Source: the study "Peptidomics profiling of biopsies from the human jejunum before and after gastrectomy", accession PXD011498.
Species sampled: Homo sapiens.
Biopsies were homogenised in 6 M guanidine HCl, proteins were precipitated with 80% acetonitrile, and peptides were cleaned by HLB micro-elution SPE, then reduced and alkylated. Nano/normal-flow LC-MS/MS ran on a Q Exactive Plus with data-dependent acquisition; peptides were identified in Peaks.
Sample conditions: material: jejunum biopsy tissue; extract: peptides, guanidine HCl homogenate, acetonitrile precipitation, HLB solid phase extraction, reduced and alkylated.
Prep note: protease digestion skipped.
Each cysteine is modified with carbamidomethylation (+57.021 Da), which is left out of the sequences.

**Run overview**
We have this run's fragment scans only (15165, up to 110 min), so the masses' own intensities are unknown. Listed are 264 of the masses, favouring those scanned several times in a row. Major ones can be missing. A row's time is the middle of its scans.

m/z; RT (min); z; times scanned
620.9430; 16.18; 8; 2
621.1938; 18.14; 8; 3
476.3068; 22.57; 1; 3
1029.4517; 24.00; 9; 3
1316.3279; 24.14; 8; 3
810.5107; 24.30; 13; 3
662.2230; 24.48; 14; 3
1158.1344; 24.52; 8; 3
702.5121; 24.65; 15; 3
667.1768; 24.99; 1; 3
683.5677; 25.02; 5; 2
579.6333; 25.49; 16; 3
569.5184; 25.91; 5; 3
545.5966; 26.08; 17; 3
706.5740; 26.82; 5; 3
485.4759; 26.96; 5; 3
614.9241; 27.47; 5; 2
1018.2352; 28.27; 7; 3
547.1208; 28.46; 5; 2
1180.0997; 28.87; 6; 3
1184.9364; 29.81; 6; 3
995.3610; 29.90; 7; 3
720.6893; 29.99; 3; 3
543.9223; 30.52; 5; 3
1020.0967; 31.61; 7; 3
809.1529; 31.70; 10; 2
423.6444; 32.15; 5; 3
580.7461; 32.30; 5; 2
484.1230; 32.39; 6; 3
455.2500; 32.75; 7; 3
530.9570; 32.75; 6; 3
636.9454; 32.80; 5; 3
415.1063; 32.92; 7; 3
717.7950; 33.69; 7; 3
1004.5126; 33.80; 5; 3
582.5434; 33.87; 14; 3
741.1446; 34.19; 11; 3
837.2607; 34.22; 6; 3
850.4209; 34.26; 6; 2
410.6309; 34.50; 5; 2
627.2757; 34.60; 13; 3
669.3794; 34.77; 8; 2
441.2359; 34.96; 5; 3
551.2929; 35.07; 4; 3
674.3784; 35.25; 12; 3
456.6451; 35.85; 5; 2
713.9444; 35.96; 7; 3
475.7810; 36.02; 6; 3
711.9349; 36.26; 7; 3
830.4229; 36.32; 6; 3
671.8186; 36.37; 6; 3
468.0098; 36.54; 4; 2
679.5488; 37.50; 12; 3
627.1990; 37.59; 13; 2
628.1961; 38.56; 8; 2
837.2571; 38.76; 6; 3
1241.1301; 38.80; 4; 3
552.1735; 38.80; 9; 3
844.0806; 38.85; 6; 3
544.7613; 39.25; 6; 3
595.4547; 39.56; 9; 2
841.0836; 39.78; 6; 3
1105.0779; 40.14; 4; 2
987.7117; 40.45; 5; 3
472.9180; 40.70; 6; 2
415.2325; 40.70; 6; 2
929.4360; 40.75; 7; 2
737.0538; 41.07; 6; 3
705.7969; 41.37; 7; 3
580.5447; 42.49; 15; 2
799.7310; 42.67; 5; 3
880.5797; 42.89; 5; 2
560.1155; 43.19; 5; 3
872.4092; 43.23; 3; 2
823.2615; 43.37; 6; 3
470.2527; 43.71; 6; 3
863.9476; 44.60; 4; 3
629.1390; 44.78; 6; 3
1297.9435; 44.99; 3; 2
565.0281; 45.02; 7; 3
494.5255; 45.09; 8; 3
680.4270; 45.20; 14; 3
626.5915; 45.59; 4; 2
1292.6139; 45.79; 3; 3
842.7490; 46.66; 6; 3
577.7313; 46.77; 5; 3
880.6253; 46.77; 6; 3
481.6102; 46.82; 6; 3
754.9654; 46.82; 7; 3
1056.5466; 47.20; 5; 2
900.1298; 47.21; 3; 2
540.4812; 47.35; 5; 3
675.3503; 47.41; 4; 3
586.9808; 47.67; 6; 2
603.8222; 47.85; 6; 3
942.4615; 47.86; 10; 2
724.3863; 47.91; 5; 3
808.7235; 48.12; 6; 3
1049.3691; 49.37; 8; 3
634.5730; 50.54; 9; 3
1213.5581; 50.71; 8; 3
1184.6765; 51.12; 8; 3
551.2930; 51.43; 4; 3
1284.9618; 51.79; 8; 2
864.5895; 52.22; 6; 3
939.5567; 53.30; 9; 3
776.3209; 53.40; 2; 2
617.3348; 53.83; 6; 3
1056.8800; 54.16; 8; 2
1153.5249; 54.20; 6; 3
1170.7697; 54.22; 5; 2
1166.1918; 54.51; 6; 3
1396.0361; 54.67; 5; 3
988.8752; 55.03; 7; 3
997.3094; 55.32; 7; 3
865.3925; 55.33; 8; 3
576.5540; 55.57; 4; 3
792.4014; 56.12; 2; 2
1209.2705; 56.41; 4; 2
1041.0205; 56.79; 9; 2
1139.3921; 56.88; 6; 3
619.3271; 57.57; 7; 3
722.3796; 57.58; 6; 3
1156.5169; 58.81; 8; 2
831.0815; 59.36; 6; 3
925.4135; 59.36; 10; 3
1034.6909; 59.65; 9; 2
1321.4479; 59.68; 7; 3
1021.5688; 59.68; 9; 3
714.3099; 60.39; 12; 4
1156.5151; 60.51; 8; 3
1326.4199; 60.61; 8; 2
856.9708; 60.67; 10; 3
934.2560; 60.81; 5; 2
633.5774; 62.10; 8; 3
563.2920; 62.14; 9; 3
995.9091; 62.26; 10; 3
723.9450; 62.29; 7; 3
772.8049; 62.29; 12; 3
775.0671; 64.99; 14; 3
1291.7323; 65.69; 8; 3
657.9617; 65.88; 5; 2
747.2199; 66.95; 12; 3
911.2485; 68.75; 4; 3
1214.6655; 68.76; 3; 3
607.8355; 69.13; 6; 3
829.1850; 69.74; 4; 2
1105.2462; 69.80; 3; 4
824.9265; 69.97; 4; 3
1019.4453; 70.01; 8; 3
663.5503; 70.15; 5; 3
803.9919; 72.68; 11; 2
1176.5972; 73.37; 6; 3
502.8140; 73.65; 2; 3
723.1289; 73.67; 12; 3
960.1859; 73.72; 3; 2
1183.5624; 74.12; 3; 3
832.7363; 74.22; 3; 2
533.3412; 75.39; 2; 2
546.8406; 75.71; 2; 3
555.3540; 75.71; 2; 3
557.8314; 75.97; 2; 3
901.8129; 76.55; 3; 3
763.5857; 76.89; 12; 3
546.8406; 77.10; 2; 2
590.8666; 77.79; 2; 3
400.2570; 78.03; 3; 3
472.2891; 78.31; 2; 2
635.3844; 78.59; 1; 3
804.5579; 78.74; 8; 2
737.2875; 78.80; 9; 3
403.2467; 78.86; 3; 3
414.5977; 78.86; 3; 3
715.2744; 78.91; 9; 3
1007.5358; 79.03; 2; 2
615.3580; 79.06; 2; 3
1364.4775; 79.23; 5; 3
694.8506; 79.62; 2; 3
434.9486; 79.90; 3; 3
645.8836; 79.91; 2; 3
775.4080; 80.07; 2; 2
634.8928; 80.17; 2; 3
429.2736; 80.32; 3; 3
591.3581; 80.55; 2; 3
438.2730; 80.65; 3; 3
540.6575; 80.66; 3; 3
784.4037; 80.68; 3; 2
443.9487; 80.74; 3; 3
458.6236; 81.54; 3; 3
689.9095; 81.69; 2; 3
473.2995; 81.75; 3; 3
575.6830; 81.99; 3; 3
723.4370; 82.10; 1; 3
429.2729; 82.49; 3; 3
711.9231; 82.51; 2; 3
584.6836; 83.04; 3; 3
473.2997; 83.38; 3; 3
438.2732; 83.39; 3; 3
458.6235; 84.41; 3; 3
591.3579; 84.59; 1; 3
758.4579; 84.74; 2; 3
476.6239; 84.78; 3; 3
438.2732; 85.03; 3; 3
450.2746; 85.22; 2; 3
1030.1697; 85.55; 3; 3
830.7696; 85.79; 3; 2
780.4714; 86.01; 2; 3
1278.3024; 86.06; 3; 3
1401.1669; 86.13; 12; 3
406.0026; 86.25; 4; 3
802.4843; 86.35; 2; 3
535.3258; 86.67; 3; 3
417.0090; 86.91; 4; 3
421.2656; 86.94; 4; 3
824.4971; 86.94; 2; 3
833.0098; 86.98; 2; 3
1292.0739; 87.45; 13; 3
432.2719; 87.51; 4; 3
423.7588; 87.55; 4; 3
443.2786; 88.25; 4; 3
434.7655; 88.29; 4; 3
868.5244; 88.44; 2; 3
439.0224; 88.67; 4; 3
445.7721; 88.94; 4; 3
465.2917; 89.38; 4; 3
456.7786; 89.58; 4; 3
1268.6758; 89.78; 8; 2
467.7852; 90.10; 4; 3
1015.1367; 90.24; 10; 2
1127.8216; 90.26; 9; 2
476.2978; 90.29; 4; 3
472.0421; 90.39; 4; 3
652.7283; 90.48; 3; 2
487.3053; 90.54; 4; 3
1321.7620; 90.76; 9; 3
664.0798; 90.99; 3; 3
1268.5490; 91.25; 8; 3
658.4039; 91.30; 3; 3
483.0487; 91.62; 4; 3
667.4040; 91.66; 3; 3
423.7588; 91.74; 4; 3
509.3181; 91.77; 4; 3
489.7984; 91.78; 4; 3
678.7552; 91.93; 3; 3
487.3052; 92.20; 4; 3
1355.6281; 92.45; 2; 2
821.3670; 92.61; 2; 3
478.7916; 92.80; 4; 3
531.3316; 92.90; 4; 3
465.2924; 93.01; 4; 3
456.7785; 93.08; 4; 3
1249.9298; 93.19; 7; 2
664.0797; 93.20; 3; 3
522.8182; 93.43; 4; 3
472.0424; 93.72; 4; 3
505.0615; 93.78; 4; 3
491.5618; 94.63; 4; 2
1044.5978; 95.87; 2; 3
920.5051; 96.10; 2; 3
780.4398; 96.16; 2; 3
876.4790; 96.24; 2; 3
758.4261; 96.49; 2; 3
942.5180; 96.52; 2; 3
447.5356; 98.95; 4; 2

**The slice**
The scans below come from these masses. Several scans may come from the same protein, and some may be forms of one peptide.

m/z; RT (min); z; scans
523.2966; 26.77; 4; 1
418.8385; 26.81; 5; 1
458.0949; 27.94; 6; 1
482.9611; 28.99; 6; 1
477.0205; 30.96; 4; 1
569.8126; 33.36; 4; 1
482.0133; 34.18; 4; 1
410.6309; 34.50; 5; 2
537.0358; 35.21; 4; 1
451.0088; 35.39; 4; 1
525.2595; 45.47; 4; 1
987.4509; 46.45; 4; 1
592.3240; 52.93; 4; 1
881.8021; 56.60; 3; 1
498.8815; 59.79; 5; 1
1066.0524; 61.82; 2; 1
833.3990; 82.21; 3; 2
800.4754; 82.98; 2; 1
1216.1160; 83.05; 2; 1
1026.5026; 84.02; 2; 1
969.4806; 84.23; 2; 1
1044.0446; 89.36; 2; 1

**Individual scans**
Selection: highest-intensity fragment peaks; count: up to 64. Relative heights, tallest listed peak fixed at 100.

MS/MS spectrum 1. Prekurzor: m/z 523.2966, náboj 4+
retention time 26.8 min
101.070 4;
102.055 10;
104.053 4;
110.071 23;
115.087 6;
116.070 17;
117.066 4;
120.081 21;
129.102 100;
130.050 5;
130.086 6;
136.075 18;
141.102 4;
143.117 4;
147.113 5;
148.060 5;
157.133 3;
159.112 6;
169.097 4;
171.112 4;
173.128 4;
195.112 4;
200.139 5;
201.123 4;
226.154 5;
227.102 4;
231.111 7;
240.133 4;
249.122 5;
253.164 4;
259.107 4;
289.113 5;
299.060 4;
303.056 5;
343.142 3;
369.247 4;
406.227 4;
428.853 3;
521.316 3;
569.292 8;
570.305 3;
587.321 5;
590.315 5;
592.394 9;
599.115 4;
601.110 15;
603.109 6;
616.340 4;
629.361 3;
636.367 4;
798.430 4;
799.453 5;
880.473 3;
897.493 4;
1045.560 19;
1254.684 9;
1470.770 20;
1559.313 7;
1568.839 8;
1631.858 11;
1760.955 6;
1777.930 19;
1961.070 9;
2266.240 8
Best hit: LAKHAVSEGTKAVTKYTSAK, probable
Peak annotations:
147.113	y1
406.227	y4
569.292	y5
798.430	y7
897.493	y8
1254.684	y12
1470.770	y14
1777.930	y17
521.316	b5
129.102	y1-18
130.086	y1-17
200.139	y2-18
201.123	y2-17
880.473	y8-17
157.133	a2
102.055	immonium E
110.071	immonium H
136.075	immonium Y

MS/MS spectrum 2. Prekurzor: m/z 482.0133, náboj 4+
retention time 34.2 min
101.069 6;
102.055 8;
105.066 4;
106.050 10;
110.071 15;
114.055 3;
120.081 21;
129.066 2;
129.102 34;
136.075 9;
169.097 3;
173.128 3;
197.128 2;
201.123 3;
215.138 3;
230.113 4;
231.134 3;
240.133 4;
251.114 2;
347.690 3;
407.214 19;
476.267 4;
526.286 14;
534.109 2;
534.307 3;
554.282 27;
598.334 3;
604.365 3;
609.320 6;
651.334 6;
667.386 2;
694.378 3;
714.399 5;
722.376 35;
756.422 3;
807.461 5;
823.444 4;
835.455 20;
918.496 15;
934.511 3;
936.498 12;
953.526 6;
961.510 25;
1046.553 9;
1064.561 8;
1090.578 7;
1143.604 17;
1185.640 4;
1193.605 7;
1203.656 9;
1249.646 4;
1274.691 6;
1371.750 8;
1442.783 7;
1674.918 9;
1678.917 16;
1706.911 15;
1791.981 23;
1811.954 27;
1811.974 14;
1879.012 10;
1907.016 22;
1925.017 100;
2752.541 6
Best hit: [Acetyl]-AHRFPALTQEQKKELS, confident
Peak annotations:
106.050	y1
476.267	y4
604.365	y5
1090.578	y9
1203.656	y10
1274.691	y11
1371.750	y12
1674.918	y14
1811.974	y15
114.055	b1
251.114	b2
407.214	b3
554.282	b4
651.334	b5
722.376	b6
835.455	b7
936.498	b8
1064.561	b9
1193.605	b10
1706.911	b14
201.123	y2-18
1185.640	y10-18
918.496	b8-18
1046.553	b9-18
526.286	a4
694.378	a6
807.461	a7
1925.017	p
169.097	int. PA
197.128	int. LT-18
215.138	int. LT
230.113	int. TQ
102.055	immonium E
110.071	immonium H
120.081	immonium F

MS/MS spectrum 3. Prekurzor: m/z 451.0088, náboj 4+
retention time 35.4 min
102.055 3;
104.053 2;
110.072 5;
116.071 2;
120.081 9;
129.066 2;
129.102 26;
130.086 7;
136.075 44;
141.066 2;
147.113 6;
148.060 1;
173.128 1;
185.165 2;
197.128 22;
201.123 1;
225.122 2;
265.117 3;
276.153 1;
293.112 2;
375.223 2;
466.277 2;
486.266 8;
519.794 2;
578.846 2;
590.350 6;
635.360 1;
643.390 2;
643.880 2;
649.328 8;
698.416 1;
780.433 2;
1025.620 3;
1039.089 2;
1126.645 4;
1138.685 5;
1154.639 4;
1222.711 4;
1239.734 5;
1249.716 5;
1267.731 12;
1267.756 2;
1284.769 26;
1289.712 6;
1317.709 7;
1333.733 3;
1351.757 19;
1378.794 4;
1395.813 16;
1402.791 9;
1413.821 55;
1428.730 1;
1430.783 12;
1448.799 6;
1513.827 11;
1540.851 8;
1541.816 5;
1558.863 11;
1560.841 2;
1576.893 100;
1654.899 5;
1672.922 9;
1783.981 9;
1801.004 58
Best hit: [Gln->pyro-Glu]-QLYENKPRRPYILK, probable
Peak annotations:
147.113	y1
1284.769	y10
1413.821	y11
1576.893	y12
225.122	b2
1428.730	b11
1541.816	b12
1654.899	b13
129.102	y1-18
130.086	y1-17
1025.620	y8-17
1267.756	y10-17
1395.813	y11-18
698.416	y11-18^2+
1558.863	y12-18
780.433	y12-17^2+
197.128	a2
1513.827	a12
1801.004	p
265.117	int. YE-28
293.112	int. YE
102.055	immonium E
136.075	immonium Y

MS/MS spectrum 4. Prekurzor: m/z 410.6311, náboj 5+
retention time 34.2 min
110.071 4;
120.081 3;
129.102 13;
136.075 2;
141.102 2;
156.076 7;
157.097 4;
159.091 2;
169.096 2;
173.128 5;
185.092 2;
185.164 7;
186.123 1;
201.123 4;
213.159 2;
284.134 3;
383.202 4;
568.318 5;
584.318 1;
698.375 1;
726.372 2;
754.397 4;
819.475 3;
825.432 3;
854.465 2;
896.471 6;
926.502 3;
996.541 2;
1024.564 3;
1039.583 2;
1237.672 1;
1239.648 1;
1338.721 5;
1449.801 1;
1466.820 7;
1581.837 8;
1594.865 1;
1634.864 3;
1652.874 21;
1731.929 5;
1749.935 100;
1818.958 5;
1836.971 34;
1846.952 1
Best hit: VLSPADKTNVKAAWGKVGAH, confident
Peak annotations:
156.076	y1
284.134	y3
383.202	y4
568.318	y6
754.397	y7
825.432	y8
896.471	y9
1024.564	y10
1237.672	y12
1338.721	y13
1466.820	y14
1581.837	y15
1652.874	y16
1749.935	y17
1836.971	y18
213.159	b2
1449.801	y14-17
1634.864	y16-18
1731.929	y17-18
1818.958	y18-18
185.164	a2
129.102	int. VG-28
141.102	int. PA-28
157.097	int. VG
169.096	int. PA
173.128	int. LS-28
185.092	int. SP
186.123	int. GK
201.123	int. LS
110.071	immonium H
159.091	immonium W

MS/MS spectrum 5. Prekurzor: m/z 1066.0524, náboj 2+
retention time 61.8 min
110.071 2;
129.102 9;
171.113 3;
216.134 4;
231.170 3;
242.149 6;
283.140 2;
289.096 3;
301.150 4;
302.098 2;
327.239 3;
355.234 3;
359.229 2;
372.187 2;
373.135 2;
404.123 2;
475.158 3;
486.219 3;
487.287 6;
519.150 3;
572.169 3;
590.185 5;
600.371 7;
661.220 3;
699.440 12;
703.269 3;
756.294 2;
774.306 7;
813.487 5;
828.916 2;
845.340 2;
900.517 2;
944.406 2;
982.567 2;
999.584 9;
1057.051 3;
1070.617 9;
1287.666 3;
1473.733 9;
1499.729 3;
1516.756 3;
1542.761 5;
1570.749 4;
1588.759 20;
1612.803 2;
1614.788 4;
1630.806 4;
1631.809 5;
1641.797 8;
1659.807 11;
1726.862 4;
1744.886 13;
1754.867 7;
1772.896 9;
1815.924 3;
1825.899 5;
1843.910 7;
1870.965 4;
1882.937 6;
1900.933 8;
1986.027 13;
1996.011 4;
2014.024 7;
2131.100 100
Best hit: [Acetyl]-TSKKLVNSVAGCADDALAGLV, confident
Peak annotations:
231.170	y2
359.229	y4
487.287	b4
600.371	b5
699.440	b6
813.487	b7
900.517	b8
999.584	b9
1070.617	b10
1287.666	b12
1473.733	b14
1588.759	b15
1659.807	b16
1772.896	b17
1843.910	b18
1900.933	b19
2014.024	b20
982.567	b9-17
1570.749	b15-18
1641.797	b16-18
1754.867	b17-18
1825.899	b18-18
1882.937	b19-18
1996.011	b20-18
1631.809	a16
1744.886	a17
1815.924	a18
1986.027	a20
1057.051	p-18^2+
2131.100	p
171.113	int. VA
216.134	int. SK
242.149	int. LAG
283.140	int. VNS-18
289.096	int. AGC
301.150	int. VNS
302.098	int. ADD
355.234	int. LAGL
372.187	int. NSVA
373.135	int. ADDA
404.123	int. GCAD

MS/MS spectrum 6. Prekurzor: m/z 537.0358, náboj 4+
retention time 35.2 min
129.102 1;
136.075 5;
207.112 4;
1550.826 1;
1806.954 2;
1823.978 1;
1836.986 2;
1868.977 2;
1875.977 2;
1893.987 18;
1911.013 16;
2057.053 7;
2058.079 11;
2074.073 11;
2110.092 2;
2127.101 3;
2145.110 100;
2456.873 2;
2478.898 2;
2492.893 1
Best hit: AYGFRGPGPQLRRGWRPSS, possible
Peak annotations:
1550.826	y14
1911.013	y17
2074.073	y18
1836.986	y16-17
1893.987	y17-17
2057.053	y18-17
207.112	a2
2145.110	p
136.075	immonium Y

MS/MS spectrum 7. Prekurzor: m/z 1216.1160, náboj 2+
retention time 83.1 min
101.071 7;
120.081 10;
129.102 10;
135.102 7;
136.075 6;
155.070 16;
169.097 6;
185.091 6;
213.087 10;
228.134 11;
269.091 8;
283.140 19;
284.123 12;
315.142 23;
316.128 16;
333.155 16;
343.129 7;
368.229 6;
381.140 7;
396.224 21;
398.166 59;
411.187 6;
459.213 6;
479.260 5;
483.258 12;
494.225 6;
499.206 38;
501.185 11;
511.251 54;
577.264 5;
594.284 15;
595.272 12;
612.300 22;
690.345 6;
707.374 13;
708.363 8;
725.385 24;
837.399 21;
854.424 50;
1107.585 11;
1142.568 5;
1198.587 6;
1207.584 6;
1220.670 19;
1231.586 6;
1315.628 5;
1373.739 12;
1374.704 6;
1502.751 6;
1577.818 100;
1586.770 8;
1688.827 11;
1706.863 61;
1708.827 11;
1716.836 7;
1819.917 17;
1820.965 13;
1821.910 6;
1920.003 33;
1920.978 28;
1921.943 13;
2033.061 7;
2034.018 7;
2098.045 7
Best hit: DPANITLEPMEIRTFLASVQW, confident
Peak annotations:
333.155	y2
1107.585	y9
1220.670	y10
1577.818	y13
1706.863	y14
1819.917	y15
1920.978	y16
213.087	b2
284.123	b3
398.166	b4
511.251	b5
612.300	b6
725.385	b7
854.424	b8
315.142	y2-18
316.128	y2-17
1688.827	y14-18
381.140	b4-17
494.225	b5-17
594.284	b6-18
595.272	b6-17
707.374	b7-18
708.363	b7-17
837.399	b8-17
185.091	a2
483.258	a5
1207.584	p-17^2+
169.097	int. PA
228.134	int. NI
283.140	int. PAN
396.224	int. PANI
101.071	immonium Q
120.081	immonium F

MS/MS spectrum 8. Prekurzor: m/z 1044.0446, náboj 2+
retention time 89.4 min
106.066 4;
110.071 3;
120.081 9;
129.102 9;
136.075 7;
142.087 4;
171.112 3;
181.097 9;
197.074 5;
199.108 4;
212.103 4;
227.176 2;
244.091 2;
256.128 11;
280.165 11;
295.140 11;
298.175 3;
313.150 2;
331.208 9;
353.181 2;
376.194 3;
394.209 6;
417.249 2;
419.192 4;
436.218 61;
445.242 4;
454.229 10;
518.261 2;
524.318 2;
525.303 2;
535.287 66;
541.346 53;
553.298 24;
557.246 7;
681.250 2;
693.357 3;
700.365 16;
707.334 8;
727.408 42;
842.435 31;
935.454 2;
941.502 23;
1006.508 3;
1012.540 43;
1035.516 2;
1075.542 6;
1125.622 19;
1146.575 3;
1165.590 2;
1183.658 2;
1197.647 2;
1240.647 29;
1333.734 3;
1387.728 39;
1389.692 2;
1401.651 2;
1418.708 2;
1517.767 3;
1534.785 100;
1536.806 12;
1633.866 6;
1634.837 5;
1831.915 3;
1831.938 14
Best hit: [Acetyl]-VNPTVFFDIAVDGEPLGRV, confident
Peak annotations:
331.208	y3
541.346	y5
727.408	y7
842.435	y8
941.502	y9
1012.540	y10
1125.622	y11
1240.647	y12
1387.728	y13
1534.785	y14
1633.866	y15
142.087	b1
256.128	b2
353.181	b3
454.229	b4
553.298	b5
700.365	b6
1075.542	b9
1146.575	b10
524.318	y5-17
1517.767	y14-17
436.218	b4-18
535.287	b5-18
525.303	a5
171.112	int. AV
181.097	int. PT-18
199.108	int. PT
212.103	int. NP
280.165	int. PTV-18
295.140	int. NPT-18
298.175	int. PTV
313.150	int. NPT
394.209	int. VFF
445.242	int. PTVF
707.334	int. PTVFFD
120.081	immonium F

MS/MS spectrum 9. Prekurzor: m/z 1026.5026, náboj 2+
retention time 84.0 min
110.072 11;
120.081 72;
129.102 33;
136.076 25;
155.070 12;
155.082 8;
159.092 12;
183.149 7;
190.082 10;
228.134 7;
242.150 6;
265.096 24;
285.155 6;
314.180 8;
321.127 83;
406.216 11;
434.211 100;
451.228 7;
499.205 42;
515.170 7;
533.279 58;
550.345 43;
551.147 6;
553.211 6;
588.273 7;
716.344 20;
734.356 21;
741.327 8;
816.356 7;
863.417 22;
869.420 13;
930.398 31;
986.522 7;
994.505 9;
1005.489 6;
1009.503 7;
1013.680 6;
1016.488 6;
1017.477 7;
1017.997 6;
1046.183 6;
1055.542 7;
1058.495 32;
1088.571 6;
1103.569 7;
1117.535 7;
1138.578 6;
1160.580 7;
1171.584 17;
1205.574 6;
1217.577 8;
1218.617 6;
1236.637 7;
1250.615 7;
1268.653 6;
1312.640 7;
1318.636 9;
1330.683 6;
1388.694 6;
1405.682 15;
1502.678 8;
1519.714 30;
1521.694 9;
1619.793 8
Best hit: [Acetyl]-MFLVNSFLKGGGGGGGGGGGLGGG, probable
Peak annotations:
190.082	y3
588.273	y9
816.356	y13
930.398	y15
1058.495	y16
1171.584	y17
1318.636	y18
1405.682	y19
1519.714	y20
321.127	b2
434.211	b3
533.279	b4
734.356	b6
994.505	b8
1236.637	b11
285.155	y4-18
716.344	b6-18
863.417	b7-18
406.216	a3
1017.997	p-17^2+
228.134	int. GGL
120.081	immonium F

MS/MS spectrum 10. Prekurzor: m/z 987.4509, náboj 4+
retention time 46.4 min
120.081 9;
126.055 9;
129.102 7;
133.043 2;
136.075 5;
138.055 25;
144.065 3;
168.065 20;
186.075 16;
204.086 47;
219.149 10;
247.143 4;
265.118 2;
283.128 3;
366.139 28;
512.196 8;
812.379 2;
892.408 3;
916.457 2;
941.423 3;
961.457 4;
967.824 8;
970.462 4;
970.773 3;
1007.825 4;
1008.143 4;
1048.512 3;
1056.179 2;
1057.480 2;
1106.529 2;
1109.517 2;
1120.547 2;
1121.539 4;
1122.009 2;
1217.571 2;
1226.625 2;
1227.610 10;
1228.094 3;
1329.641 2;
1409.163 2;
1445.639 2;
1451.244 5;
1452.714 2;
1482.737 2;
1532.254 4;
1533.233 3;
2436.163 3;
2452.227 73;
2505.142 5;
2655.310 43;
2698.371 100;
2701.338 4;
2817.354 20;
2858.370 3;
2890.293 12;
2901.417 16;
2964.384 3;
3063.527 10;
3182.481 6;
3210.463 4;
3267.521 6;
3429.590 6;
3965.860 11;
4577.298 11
Best hit: not identified

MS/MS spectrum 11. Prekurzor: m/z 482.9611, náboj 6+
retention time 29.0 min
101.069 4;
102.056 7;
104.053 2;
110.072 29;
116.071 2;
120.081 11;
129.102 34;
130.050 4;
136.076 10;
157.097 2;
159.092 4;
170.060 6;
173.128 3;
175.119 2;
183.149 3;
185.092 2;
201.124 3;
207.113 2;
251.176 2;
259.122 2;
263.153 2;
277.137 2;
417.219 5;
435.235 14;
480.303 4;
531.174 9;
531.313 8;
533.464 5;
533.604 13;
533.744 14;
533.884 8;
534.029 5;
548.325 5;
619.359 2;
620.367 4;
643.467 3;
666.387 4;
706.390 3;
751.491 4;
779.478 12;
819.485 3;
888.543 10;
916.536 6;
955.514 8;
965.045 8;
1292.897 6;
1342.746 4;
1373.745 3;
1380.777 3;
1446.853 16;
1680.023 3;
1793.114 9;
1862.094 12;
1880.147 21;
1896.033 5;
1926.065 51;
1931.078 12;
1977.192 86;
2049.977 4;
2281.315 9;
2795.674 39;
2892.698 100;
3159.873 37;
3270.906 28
Best hit: PLARDLLHPSLEEEKKKHKKKRLV, probable
Peak annotations:
643.467	y5
1292.897	y10
1680.023	y13
1793.114	y14
1880.147	y15
1977.192	y16
2795.674	y23
666.387	b6
779.478	b7
916.536	b8
1342.746	b12
888.543	y14-17^2+
183.149	a2
435.235	int. LHPS
102.056	immonium E
110.072	immonium H

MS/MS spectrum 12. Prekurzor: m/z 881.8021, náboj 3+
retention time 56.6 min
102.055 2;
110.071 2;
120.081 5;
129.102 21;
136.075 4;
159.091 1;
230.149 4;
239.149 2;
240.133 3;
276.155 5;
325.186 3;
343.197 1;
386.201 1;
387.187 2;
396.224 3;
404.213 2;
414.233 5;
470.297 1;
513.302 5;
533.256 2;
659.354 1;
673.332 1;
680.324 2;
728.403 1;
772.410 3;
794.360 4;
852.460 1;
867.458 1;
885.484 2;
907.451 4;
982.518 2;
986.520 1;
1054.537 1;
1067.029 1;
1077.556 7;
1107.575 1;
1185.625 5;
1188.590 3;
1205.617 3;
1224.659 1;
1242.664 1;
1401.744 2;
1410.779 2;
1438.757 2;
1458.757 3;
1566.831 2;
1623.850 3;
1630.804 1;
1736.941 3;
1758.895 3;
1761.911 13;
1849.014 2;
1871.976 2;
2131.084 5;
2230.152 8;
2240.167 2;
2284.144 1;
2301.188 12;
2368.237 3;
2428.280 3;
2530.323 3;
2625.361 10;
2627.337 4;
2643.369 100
Best hit: [Acetyl]-ATKAVCVLKGDGPVQGIINFEQKE, confident
Peak annotations:
276.155	y2
404.213	y3
533.256	y4
680.324	y5
794.360	y6
907.451	y7
1077.556	y9
1205.617	y10
1401.744	y12
1458.757	y13
1630.804	y15
1758.895	y16
1871.976	y17
2131.084	y19
2230.152	y20
2301.188	y21
2530.323	y23
343.197	b3
414.233	b4
513.302	b5
673.332	b6
885.484	b8
1185.625	b11
1438.757	b14
1566.831	b15
1623.850	b16
1736.941	b17
2240.167	b21
2368.237	b22
386.201	y3-18
387.187	y3-17
1188.590	y10-17
2284.144	y21-17
325.186	b3-18
396.224	b4-18
1410.779	a14
2643.369	p
230.149	int. TK
102.055	immonium E
120.081	immonium F

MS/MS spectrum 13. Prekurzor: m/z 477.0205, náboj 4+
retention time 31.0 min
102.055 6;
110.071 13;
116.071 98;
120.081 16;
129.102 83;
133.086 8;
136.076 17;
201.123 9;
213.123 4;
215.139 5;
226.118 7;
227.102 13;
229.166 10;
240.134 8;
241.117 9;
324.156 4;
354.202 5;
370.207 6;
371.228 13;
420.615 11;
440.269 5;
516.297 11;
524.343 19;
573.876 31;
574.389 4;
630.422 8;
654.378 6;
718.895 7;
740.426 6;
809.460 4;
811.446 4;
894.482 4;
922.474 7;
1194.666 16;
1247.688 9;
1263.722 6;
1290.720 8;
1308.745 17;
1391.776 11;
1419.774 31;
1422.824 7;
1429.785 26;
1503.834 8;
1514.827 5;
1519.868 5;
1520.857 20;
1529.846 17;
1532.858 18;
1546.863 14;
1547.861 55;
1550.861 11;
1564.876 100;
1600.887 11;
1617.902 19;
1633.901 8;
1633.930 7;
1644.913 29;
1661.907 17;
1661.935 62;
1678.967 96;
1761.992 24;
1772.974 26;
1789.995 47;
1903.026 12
Best hit: KELPSGKKYLRYTPQP, probable
Peak annotations:
116.071	y1
371.228	b3
740.426	b7
516.297	b9^2+
1564.876	b13
1661.935	b14
1789.995	b15
226.118	y2-18
227.102	y2-17
324.156	y3-17
1419.774	y12-18
240.134	b2-18
241.117	b2-17
354.202	b3-17
1546.863	b13-18
1547.861	b13-17
1644.913	b14-17
1772.974	b15-17
1633.930	a14
1761.992	a15
370.207	int. PSGK
102.055	immonium E
136.076	immonium Y

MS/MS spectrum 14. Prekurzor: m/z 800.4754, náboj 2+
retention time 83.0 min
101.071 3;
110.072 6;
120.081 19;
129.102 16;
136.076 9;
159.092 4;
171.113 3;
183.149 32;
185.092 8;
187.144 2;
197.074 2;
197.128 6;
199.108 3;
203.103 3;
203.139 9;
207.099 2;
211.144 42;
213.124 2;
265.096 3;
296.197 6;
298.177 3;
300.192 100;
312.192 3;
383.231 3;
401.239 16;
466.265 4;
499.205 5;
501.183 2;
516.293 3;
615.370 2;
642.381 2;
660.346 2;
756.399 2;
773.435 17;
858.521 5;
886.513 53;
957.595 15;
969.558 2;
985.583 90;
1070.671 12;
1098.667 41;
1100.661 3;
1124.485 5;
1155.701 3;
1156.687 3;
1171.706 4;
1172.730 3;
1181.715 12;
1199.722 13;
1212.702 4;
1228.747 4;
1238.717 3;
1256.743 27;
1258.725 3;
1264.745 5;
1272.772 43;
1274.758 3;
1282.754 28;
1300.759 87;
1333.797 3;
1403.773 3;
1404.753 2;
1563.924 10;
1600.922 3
Best hit: [Acetyl]-AVFRSGLLVLTTPLA, confident
Peak annotations:
203.139	y2
300.192	y3
401.239	y4
615.370	y6
213.124	b2
516.293	b4
660.346	b6
773.435	b7
886.513	b8
985.583	b9
1098.667	b10
1199.722	b11
1300.759	b12
383.231	y4-18
756.399	b7-17
1282.754	b12-18
858.521	a8
1070.671	a10
1272.772	a12
171.113	int. GL
183.149	int. PL-28
185.092	int. TT-18
199.108	int. TP
203.103	int. TT
211.144	int. PL
312.192	int. TPL
120.081	immonium F

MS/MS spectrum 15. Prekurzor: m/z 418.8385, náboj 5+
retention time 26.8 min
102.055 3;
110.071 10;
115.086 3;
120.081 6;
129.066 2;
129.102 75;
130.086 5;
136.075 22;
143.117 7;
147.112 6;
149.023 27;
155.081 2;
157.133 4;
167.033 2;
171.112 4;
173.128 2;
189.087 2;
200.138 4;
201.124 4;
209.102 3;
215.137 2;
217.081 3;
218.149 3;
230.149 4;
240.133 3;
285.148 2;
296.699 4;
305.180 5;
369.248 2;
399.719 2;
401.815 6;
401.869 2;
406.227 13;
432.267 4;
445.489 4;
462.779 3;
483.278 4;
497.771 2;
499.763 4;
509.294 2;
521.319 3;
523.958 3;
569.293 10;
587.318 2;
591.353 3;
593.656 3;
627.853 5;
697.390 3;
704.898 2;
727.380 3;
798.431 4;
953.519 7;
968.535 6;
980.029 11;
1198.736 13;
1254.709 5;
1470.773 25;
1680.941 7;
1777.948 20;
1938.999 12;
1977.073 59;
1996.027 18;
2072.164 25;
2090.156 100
The same neutral mass as scan 1, in a different charge state and at about the same time. Recurring here: that scan's b5, y1, y4, y5, y7, y12, y14 and y17.
Best hit: LAKHAVSEGTKAVTKYTSAK, confident
Peak annotations:
147.112	y1
218.149	y2
305.180	y3
406.227	y4
569.293	y5
285.148	y5^2+
697.390	y6
798.431	y7
399.719	y7^2+
968.535	y9
1254.709	y12
627.853	y12^2+
1470.773	y14
1777.948	y17
953.519	y18^2+
1977.073	y19
521.319	b5
497.771	b10^2+
129.102	y1-18
130.086	y1-17
200.138	y2-18
201.124	y2-17
727.380	y14-17^2+
980.029	y19-18^2+
432.267	b4-18
157.133	a2
2090.156	p
102.055	immonium E
110.071	immonium H
136.075	immonium Y

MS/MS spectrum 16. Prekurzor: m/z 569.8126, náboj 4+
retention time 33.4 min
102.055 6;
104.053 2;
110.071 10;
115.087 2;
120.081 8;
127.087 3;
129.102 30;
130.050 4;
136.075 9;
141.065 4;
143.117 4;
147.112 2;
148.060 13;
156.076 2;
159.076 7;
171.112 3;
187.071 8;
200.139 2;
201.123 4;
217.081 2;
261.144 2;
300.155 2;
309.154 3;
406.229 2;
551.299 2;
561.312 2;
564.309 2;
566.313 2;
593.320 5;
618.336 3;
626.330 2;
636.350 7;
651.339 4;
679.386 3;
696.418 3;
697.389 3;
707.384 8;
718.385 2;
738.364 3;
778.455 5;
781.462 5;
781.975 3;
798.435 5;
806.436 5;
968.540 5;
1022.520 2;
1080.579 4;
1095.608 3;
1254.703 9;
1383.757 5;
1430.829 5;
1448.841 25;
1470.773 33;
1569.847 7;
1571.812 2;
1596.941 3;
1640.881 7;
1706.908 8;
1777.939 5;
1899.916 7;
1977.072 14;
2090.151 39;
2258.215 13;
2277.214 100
Relative to scan 1, the neutral mass is about 186.06 Da heavier. The peaks in common include that scan's y1, y4, y7, y12, y14 and y17. Shifted by that mass: scan 1's b5 to 707.384 (b7 here).
Best hit: GELAKHAVSEGTKAVTKYTSAK, confident
Peak annotations:
147.112	y1
406.229	y4
697.389	y6
798.435	y7
968.540	y9
1254.703	y12
1383.757	y13
1470.773	y14
1569.847	y15
1640.881	y16
1777.939	y17
593.320	y17^3+
1977.072	y19
2090.151	y20
187.071	b2
300.155	b3
636.350	b6
707.384	b7
1022.520	b10
129.102	y1-18
200.139	y2-18
201.123	y2-17
618.336	b6-18
159.076	a2
679.386	a7
143.117	int. AV-28
171.112	int. AV
217.081	int. SE
102.055	immonium E
110.071	immonium H
136.075	immonium Y

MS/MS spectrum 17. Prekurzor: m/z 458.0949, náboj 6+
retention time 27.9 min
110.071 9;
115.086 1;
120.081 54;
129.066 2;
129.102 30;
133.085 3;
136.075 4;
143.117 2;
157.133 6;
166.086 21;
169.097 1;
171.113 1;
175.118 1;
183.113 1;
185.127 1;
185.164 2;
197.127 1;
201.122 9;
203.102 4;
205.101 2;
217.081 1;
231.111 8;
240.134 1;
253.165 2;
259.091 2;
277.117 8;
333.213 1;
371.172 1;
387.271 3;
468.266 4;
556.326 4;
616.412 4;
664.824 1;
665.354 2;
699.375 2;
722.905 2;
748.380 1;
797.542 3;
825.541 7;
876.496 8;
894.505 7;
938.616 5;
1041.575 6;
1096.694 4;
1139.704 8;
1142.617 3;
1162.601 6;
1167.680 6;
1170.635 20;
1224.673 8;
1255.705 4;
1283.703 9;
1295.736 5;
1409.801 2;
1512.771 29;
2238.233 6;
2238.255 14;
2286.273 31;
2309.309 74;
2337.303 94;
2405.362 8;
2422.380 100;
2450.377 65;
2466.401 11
Best hit: AIKRCKHFELGGDKKRKGQVIQF, confident
Peak annotations:
166.086	y1
185.127	b2
894.505	b7
1041.575	b8
1283.703	b10
699.375	b12^2+
1512.771	b13
2238.233	b19
2337.303	b20
2450.377	b21
277.117	y2-17
876.496	b7-18
748.380	b13-17^2+
157.133	a2
1255.705	a10
2309.309	a20
2422.380	a21
143.117	int. LG-28
171.113	int. LG
110.071	immonium H
120.081	immonium F

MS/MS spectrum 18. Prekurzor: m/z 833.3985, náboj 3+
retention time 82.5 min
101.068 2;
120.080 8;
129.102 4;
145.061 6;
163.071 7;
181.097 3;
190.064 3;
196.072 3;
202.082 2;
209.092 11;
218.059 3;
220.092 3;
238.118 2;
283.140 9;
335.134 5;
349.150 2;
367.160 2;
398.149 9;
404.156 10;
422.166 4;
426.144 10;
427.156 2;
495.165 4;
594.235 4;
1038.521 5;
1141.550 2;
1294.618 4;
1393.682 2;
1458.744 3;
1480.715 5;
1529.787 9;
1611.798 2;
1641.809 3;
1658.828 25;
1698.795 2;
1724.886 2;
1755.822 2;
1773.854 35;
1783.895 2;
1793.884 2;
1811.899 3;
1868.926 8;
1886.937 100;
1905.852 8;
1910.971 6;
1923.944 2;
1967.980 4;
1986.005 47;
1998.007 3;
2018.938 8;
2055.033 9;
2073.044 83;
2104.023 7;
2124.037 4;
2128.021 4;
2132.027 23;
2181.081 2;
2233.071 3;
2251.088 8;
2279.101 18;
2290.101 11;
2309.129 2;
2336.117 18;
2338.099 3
Best hit: [Gln->pyro-Glu]-QPGCSVLDEAFQRYRDLLFGSG, confident
Peak annotations:
163.071	y2
220.092	y3
367.160	y4
1458.744	y12
1529.787	y13
1658.828	y14
1773.854	y15
1886.937	y16
1986.005	y17
2073.044	y18
2233.071	y19
2290.101	y20
209.092	b2
426.144	b4
1905.852	b16
2018.938	b17
2132.027	b18
2279.101	b19
2336.117	b20
145.061	y2-18
202.082	y3-18
349.150	y4-18
1641.809	y14-17
1868.926	y16-18
1967.980	y17-18
2055.033	y18-18
495.165	b5-18
594.235	b6-18
181.097	a2
238.118	a3
398.149	a4
2104.023	a18
2251.088	a19
190.064	int. GC-28
218.059	int. GC
120.080	immonium F

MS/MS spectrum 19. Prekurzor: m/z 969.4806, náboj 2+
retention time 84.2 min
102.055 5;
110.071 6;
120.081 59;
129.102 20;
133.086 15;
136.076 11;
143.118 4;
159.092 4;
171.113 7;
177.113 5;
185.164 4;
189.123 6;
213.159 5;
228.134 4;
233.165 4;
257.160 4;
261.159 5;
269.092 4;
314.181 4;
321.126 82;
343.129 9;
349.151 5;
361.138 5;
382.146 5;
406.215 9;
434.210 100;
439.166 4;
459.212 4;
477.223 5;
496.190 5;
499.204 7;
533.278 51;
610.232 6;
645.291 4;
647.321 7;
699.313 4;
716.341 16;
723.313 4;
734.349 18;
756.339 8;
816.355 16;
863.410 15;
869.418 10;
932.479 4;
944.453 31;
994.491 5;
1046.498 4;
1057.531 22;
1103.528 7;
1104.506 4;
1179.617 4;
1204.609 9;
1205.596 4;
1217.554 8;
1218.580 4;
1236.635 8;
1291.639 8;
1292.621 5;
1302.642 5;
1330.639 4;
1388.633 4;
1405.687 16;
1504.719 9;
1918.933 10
Against scan 9, this peptide measures about 114.04 Da lighter. Recurring here: that scan's b2, b3, b4, b6, b8 and b11. Shifted by that mass: scan 9's y15 to 816.355 (y13 here), y16 to 944.453 (y14 here), y17 to 1057.531 (y15 here), y18 to 1204.609 (y16 here), y19 to 1291.639 (y17 here).
Best hit: [Acetyl]-MFLVNSFLKGGGGGGGGGGGLG, confident
Peak annotations:
189.123	y2
645.291	y10
816.355	y13
944.453	y14
1057.531	y15
1204.609	y16
1291.639	y17
1405.687	y18
321.126	b2
434.210	b3
533.278	b4
647.321	b5
734.349	b6
994.491	b8
1179.617	b10
1236.635	b11
171.113	y2-18
228.134	y3-18
1388.633	y18-17
716.341	b6-18
863.410	b7-18
1504.719	b16-17
406.215	a3
185.164	int. LV-28
213.159	int. LV
233.165	int. FL-28
261.159	int. FL
349.151	int. NSF
120.081	immonium F

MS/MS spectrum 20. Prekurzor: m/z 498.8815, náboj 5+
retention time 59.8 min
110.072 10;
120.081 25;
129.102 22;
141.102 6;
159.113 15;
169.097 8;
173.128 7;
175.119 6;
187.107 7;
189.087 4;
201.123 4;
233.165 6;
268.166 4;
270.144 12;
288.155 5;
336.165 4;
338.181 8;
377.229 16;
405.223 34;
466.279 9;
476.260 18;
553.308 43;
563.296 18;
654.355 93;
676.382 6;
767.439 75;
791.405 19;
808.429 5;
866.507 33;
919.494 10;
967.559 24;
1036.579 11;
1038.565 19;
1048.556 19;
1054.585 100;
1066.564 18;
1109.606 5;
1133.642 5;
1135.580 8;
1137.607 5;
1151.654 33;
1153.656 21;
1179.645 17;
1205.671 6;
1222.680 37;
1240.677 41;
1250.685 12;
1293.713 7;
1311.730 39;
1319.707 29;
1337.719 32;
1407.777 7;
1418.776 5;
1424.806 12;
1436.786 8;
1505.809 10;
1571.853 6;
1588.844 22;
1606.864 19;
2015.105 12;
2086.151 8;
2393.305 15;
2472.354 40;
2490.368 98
Best hit: PAVHASLDKFLASVSTVLTSKYR, confident
Peak annotations:
175.119	y1
338.181	y2
466.279	y3
553.308	y4
654.355	y5
767.439	y6
866.507	y7
967.559	y8
1054.585	y9
1153.656	y10
1240.677	y11
1311.730	y12
1424.806	y13
2015.105	y18
2086.151	y19
2393.305	y22
169.097	b2
268.166	b3
405.223	b4
476.260	b5
563.296	b6
676.382	b7
791.405	b8
919.494	b9
1066.564	b10
1179.645	b11
1250.685	b12
1337.719	b13
1436.786	b14
1036.579	y9-18
1222.680	y11-18
1293.713	y12-18
1407.777	y13-17
1048.556	b10-18
1319.707	b13-18
1418.776	b14-18
1505.809	b15-18
1606.864	b16-18
141.102	a2
377.229	a4
1038.565	a10
1151.654	a11
2490.368	p
159.113	int. SV-28
173.128	int. SL-28
187.107	int. SV
189.087	int. ST
201.123	int. SL
270.144	int. VST-18
288.155	int. VST
110.072	immonium H
120.081	immonium F

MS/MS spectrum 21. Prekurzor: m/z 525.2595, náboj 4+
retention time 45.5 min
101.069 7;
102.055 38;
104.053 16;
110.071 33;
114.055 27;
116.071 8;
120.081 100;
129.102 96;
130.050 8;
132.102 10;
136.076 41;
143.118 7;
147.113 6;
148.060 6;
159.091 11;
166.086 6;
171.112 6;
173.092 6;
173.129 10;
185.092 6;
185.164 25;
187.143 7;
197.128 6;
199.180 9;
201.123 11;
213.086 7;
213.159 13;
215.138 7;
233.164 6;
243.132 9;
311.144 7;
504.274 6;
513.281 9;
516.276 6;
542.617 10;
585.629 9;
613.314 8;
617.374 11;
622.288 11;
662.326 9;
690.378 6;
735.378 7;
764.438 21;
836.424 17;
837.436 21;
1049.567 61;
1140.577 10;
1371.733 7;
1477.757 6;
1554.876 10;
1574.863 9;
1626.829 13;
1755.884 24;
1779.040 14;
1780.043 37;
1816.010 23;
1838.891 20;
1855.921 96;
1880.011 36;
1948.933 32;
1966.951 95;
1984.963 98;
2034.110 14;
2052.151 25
Best hit: [Acetyl]-AETEERSLDNFFAKRDK, confident
Peak annotations:
147.113	y1
617.374	y5
764.438	y6
513.281	y8^2+
1140.577	y9
542.617	y13^3+
585.629	y14^3+
1855.921	y15
1984.963	y16
662.326	y16^3+
114.055	b1
129.102	y1-18
504.274	y8-18^2+
1838.891	y15-17
1966.951	y16-18
102.055	immonium E
120.081	immonium F

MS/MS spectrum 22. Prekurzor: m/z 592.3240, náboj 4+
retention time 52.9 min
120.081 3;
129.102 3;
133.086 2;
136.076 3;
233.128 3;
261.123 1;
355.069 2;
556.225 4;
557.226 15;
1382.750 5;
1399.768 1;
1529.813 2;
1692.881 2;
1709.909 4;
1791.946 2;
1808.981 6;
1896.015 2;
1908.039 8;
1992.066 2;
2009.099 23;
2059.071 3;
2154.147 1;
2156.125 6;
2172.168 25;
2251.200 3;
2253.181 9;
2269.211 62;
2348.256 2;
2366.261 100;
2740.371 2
Best hit: PPYTVVYFPVRGRCAALRML, probable
Peak annotations:
1399.768	y12
1709.909	y14
1808.981	y15
1908.039	y16
2009.099	y17
2172.168	y18
2269.211	y19
1692.881	b14
1382.750	y12-17
1529.813	y13-17
1791.946	y15-17
1992.066	y17-17
2154.147	y18-18
2251.200	y19-18
2366.261	p
233.128	int. PY-28
261.123	int. PY
120.081	immonium F
136.076	immonium Y

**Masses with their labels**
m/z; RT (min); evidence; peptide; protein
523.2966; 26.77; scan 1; LAKHAVSEGTKAVTKYTSAK; H2BC11 (or a close relative)
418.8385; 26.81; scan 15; LAKHAVSEGTKAVTKYTSAK; H2BC11 (or a close relative)
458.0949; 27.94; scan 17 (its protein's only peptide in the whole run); AIKRCKHFELGGDKKRKGQVIQF; RPL36A (or a close relative) (rests on one peptide)
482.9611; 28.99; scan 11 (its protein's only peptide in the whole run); PLARDLLHPSLEEEKKKHKKKRLV; RPS27L (rests on one peptide)
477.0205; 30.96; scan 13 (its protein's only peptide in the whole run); KELPSGKKYLRYTPQP; PRDX6 (rests on one peptide)
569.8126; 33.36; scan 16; GELAKHAVSEGTKAVTKYTSAK; H2BC11 (or a close relative)
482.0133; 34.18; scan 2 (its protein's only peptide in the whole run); [Acetyl]-AHRFPALTQEQKKELS; ALDOB (rests on one peptide)
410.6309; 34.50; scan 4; VLSPADKTNVKAAWGKVGAH; HBA1 (or a close relative)
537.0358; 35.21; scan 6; AYGFRGPGPQLRRGWRPSS (uncertain); CHGA, if the peptide is right
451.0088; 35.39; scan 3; [Gln->pyro-Glu]-QLYENKPRRPYILK; NTS
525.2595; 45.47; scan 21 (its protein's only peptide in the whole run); [Acetyl]-AETEERSLDNFFAKRDK; CDV3 (rests on one peptide)
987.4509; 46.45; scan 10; unknown; -
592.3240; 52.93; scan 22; PPYTVVYFPVRGRCAALRML; GSTP1
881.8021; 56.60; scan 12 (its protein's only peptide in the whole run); [Acetyl]-ATKAVCVLKGDGPVQGIINFEQKE; SOD1 (rests on one peptide)
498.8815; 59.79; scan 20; PAVHASLDKFLASVSTVLTSKYR; HBA1 (or a close relative)
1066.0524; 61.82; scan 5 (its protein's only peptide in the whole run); [Acetyl]-TSKKLVNSVAGCADDALAGLV; TKFC (rests on one peptide)
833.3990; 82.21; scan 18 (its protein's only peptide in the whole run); [Gln->pyro-Glu]-QPGCSVLDEAFQRYRDLLFGSG; HEXA (rests on one peptide)
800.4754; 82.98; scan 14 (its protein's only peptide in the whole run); [Acetyl]-AVFRSGLLVLTTPLA; COASY (rests on one peptide)
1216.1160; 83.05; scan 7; DPANITLEPMEIRTFLASVQW; MAN2B1
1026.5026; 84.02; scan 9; [Acetyl]-MFLVNSFLKGGGGGGGGGGGLGGG; CAPNS1
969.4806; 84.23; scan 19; [Acetyl]-MFLVNSFLKGGGGGGGGGGGLG; CAPNS1
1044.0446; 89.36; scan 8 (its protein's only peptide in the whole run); [Acetyl]-VNPTVFFDIAVDGEPLGRV; PPIA (rests on one peptide)

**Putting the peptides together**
- Scans 1, 15 and 16: 2 peptides of Histone H2B type 1-J (H2BC11, P06899). These scans cover residues 105-126 of its 126 residues. Each could also come from a close relative.
- Scans 4 and 20: 2 peptides of Hemoglobin subunit alpha (HBA1, P69905). These scans cover residues 2-21 and 120-142 of its 142 residues.
- Scans 9 and 19: 2 peptides of Calpain small subunit 1 (CAPNS1, P04632). These scans cover residues 1-24 of its 268 residues.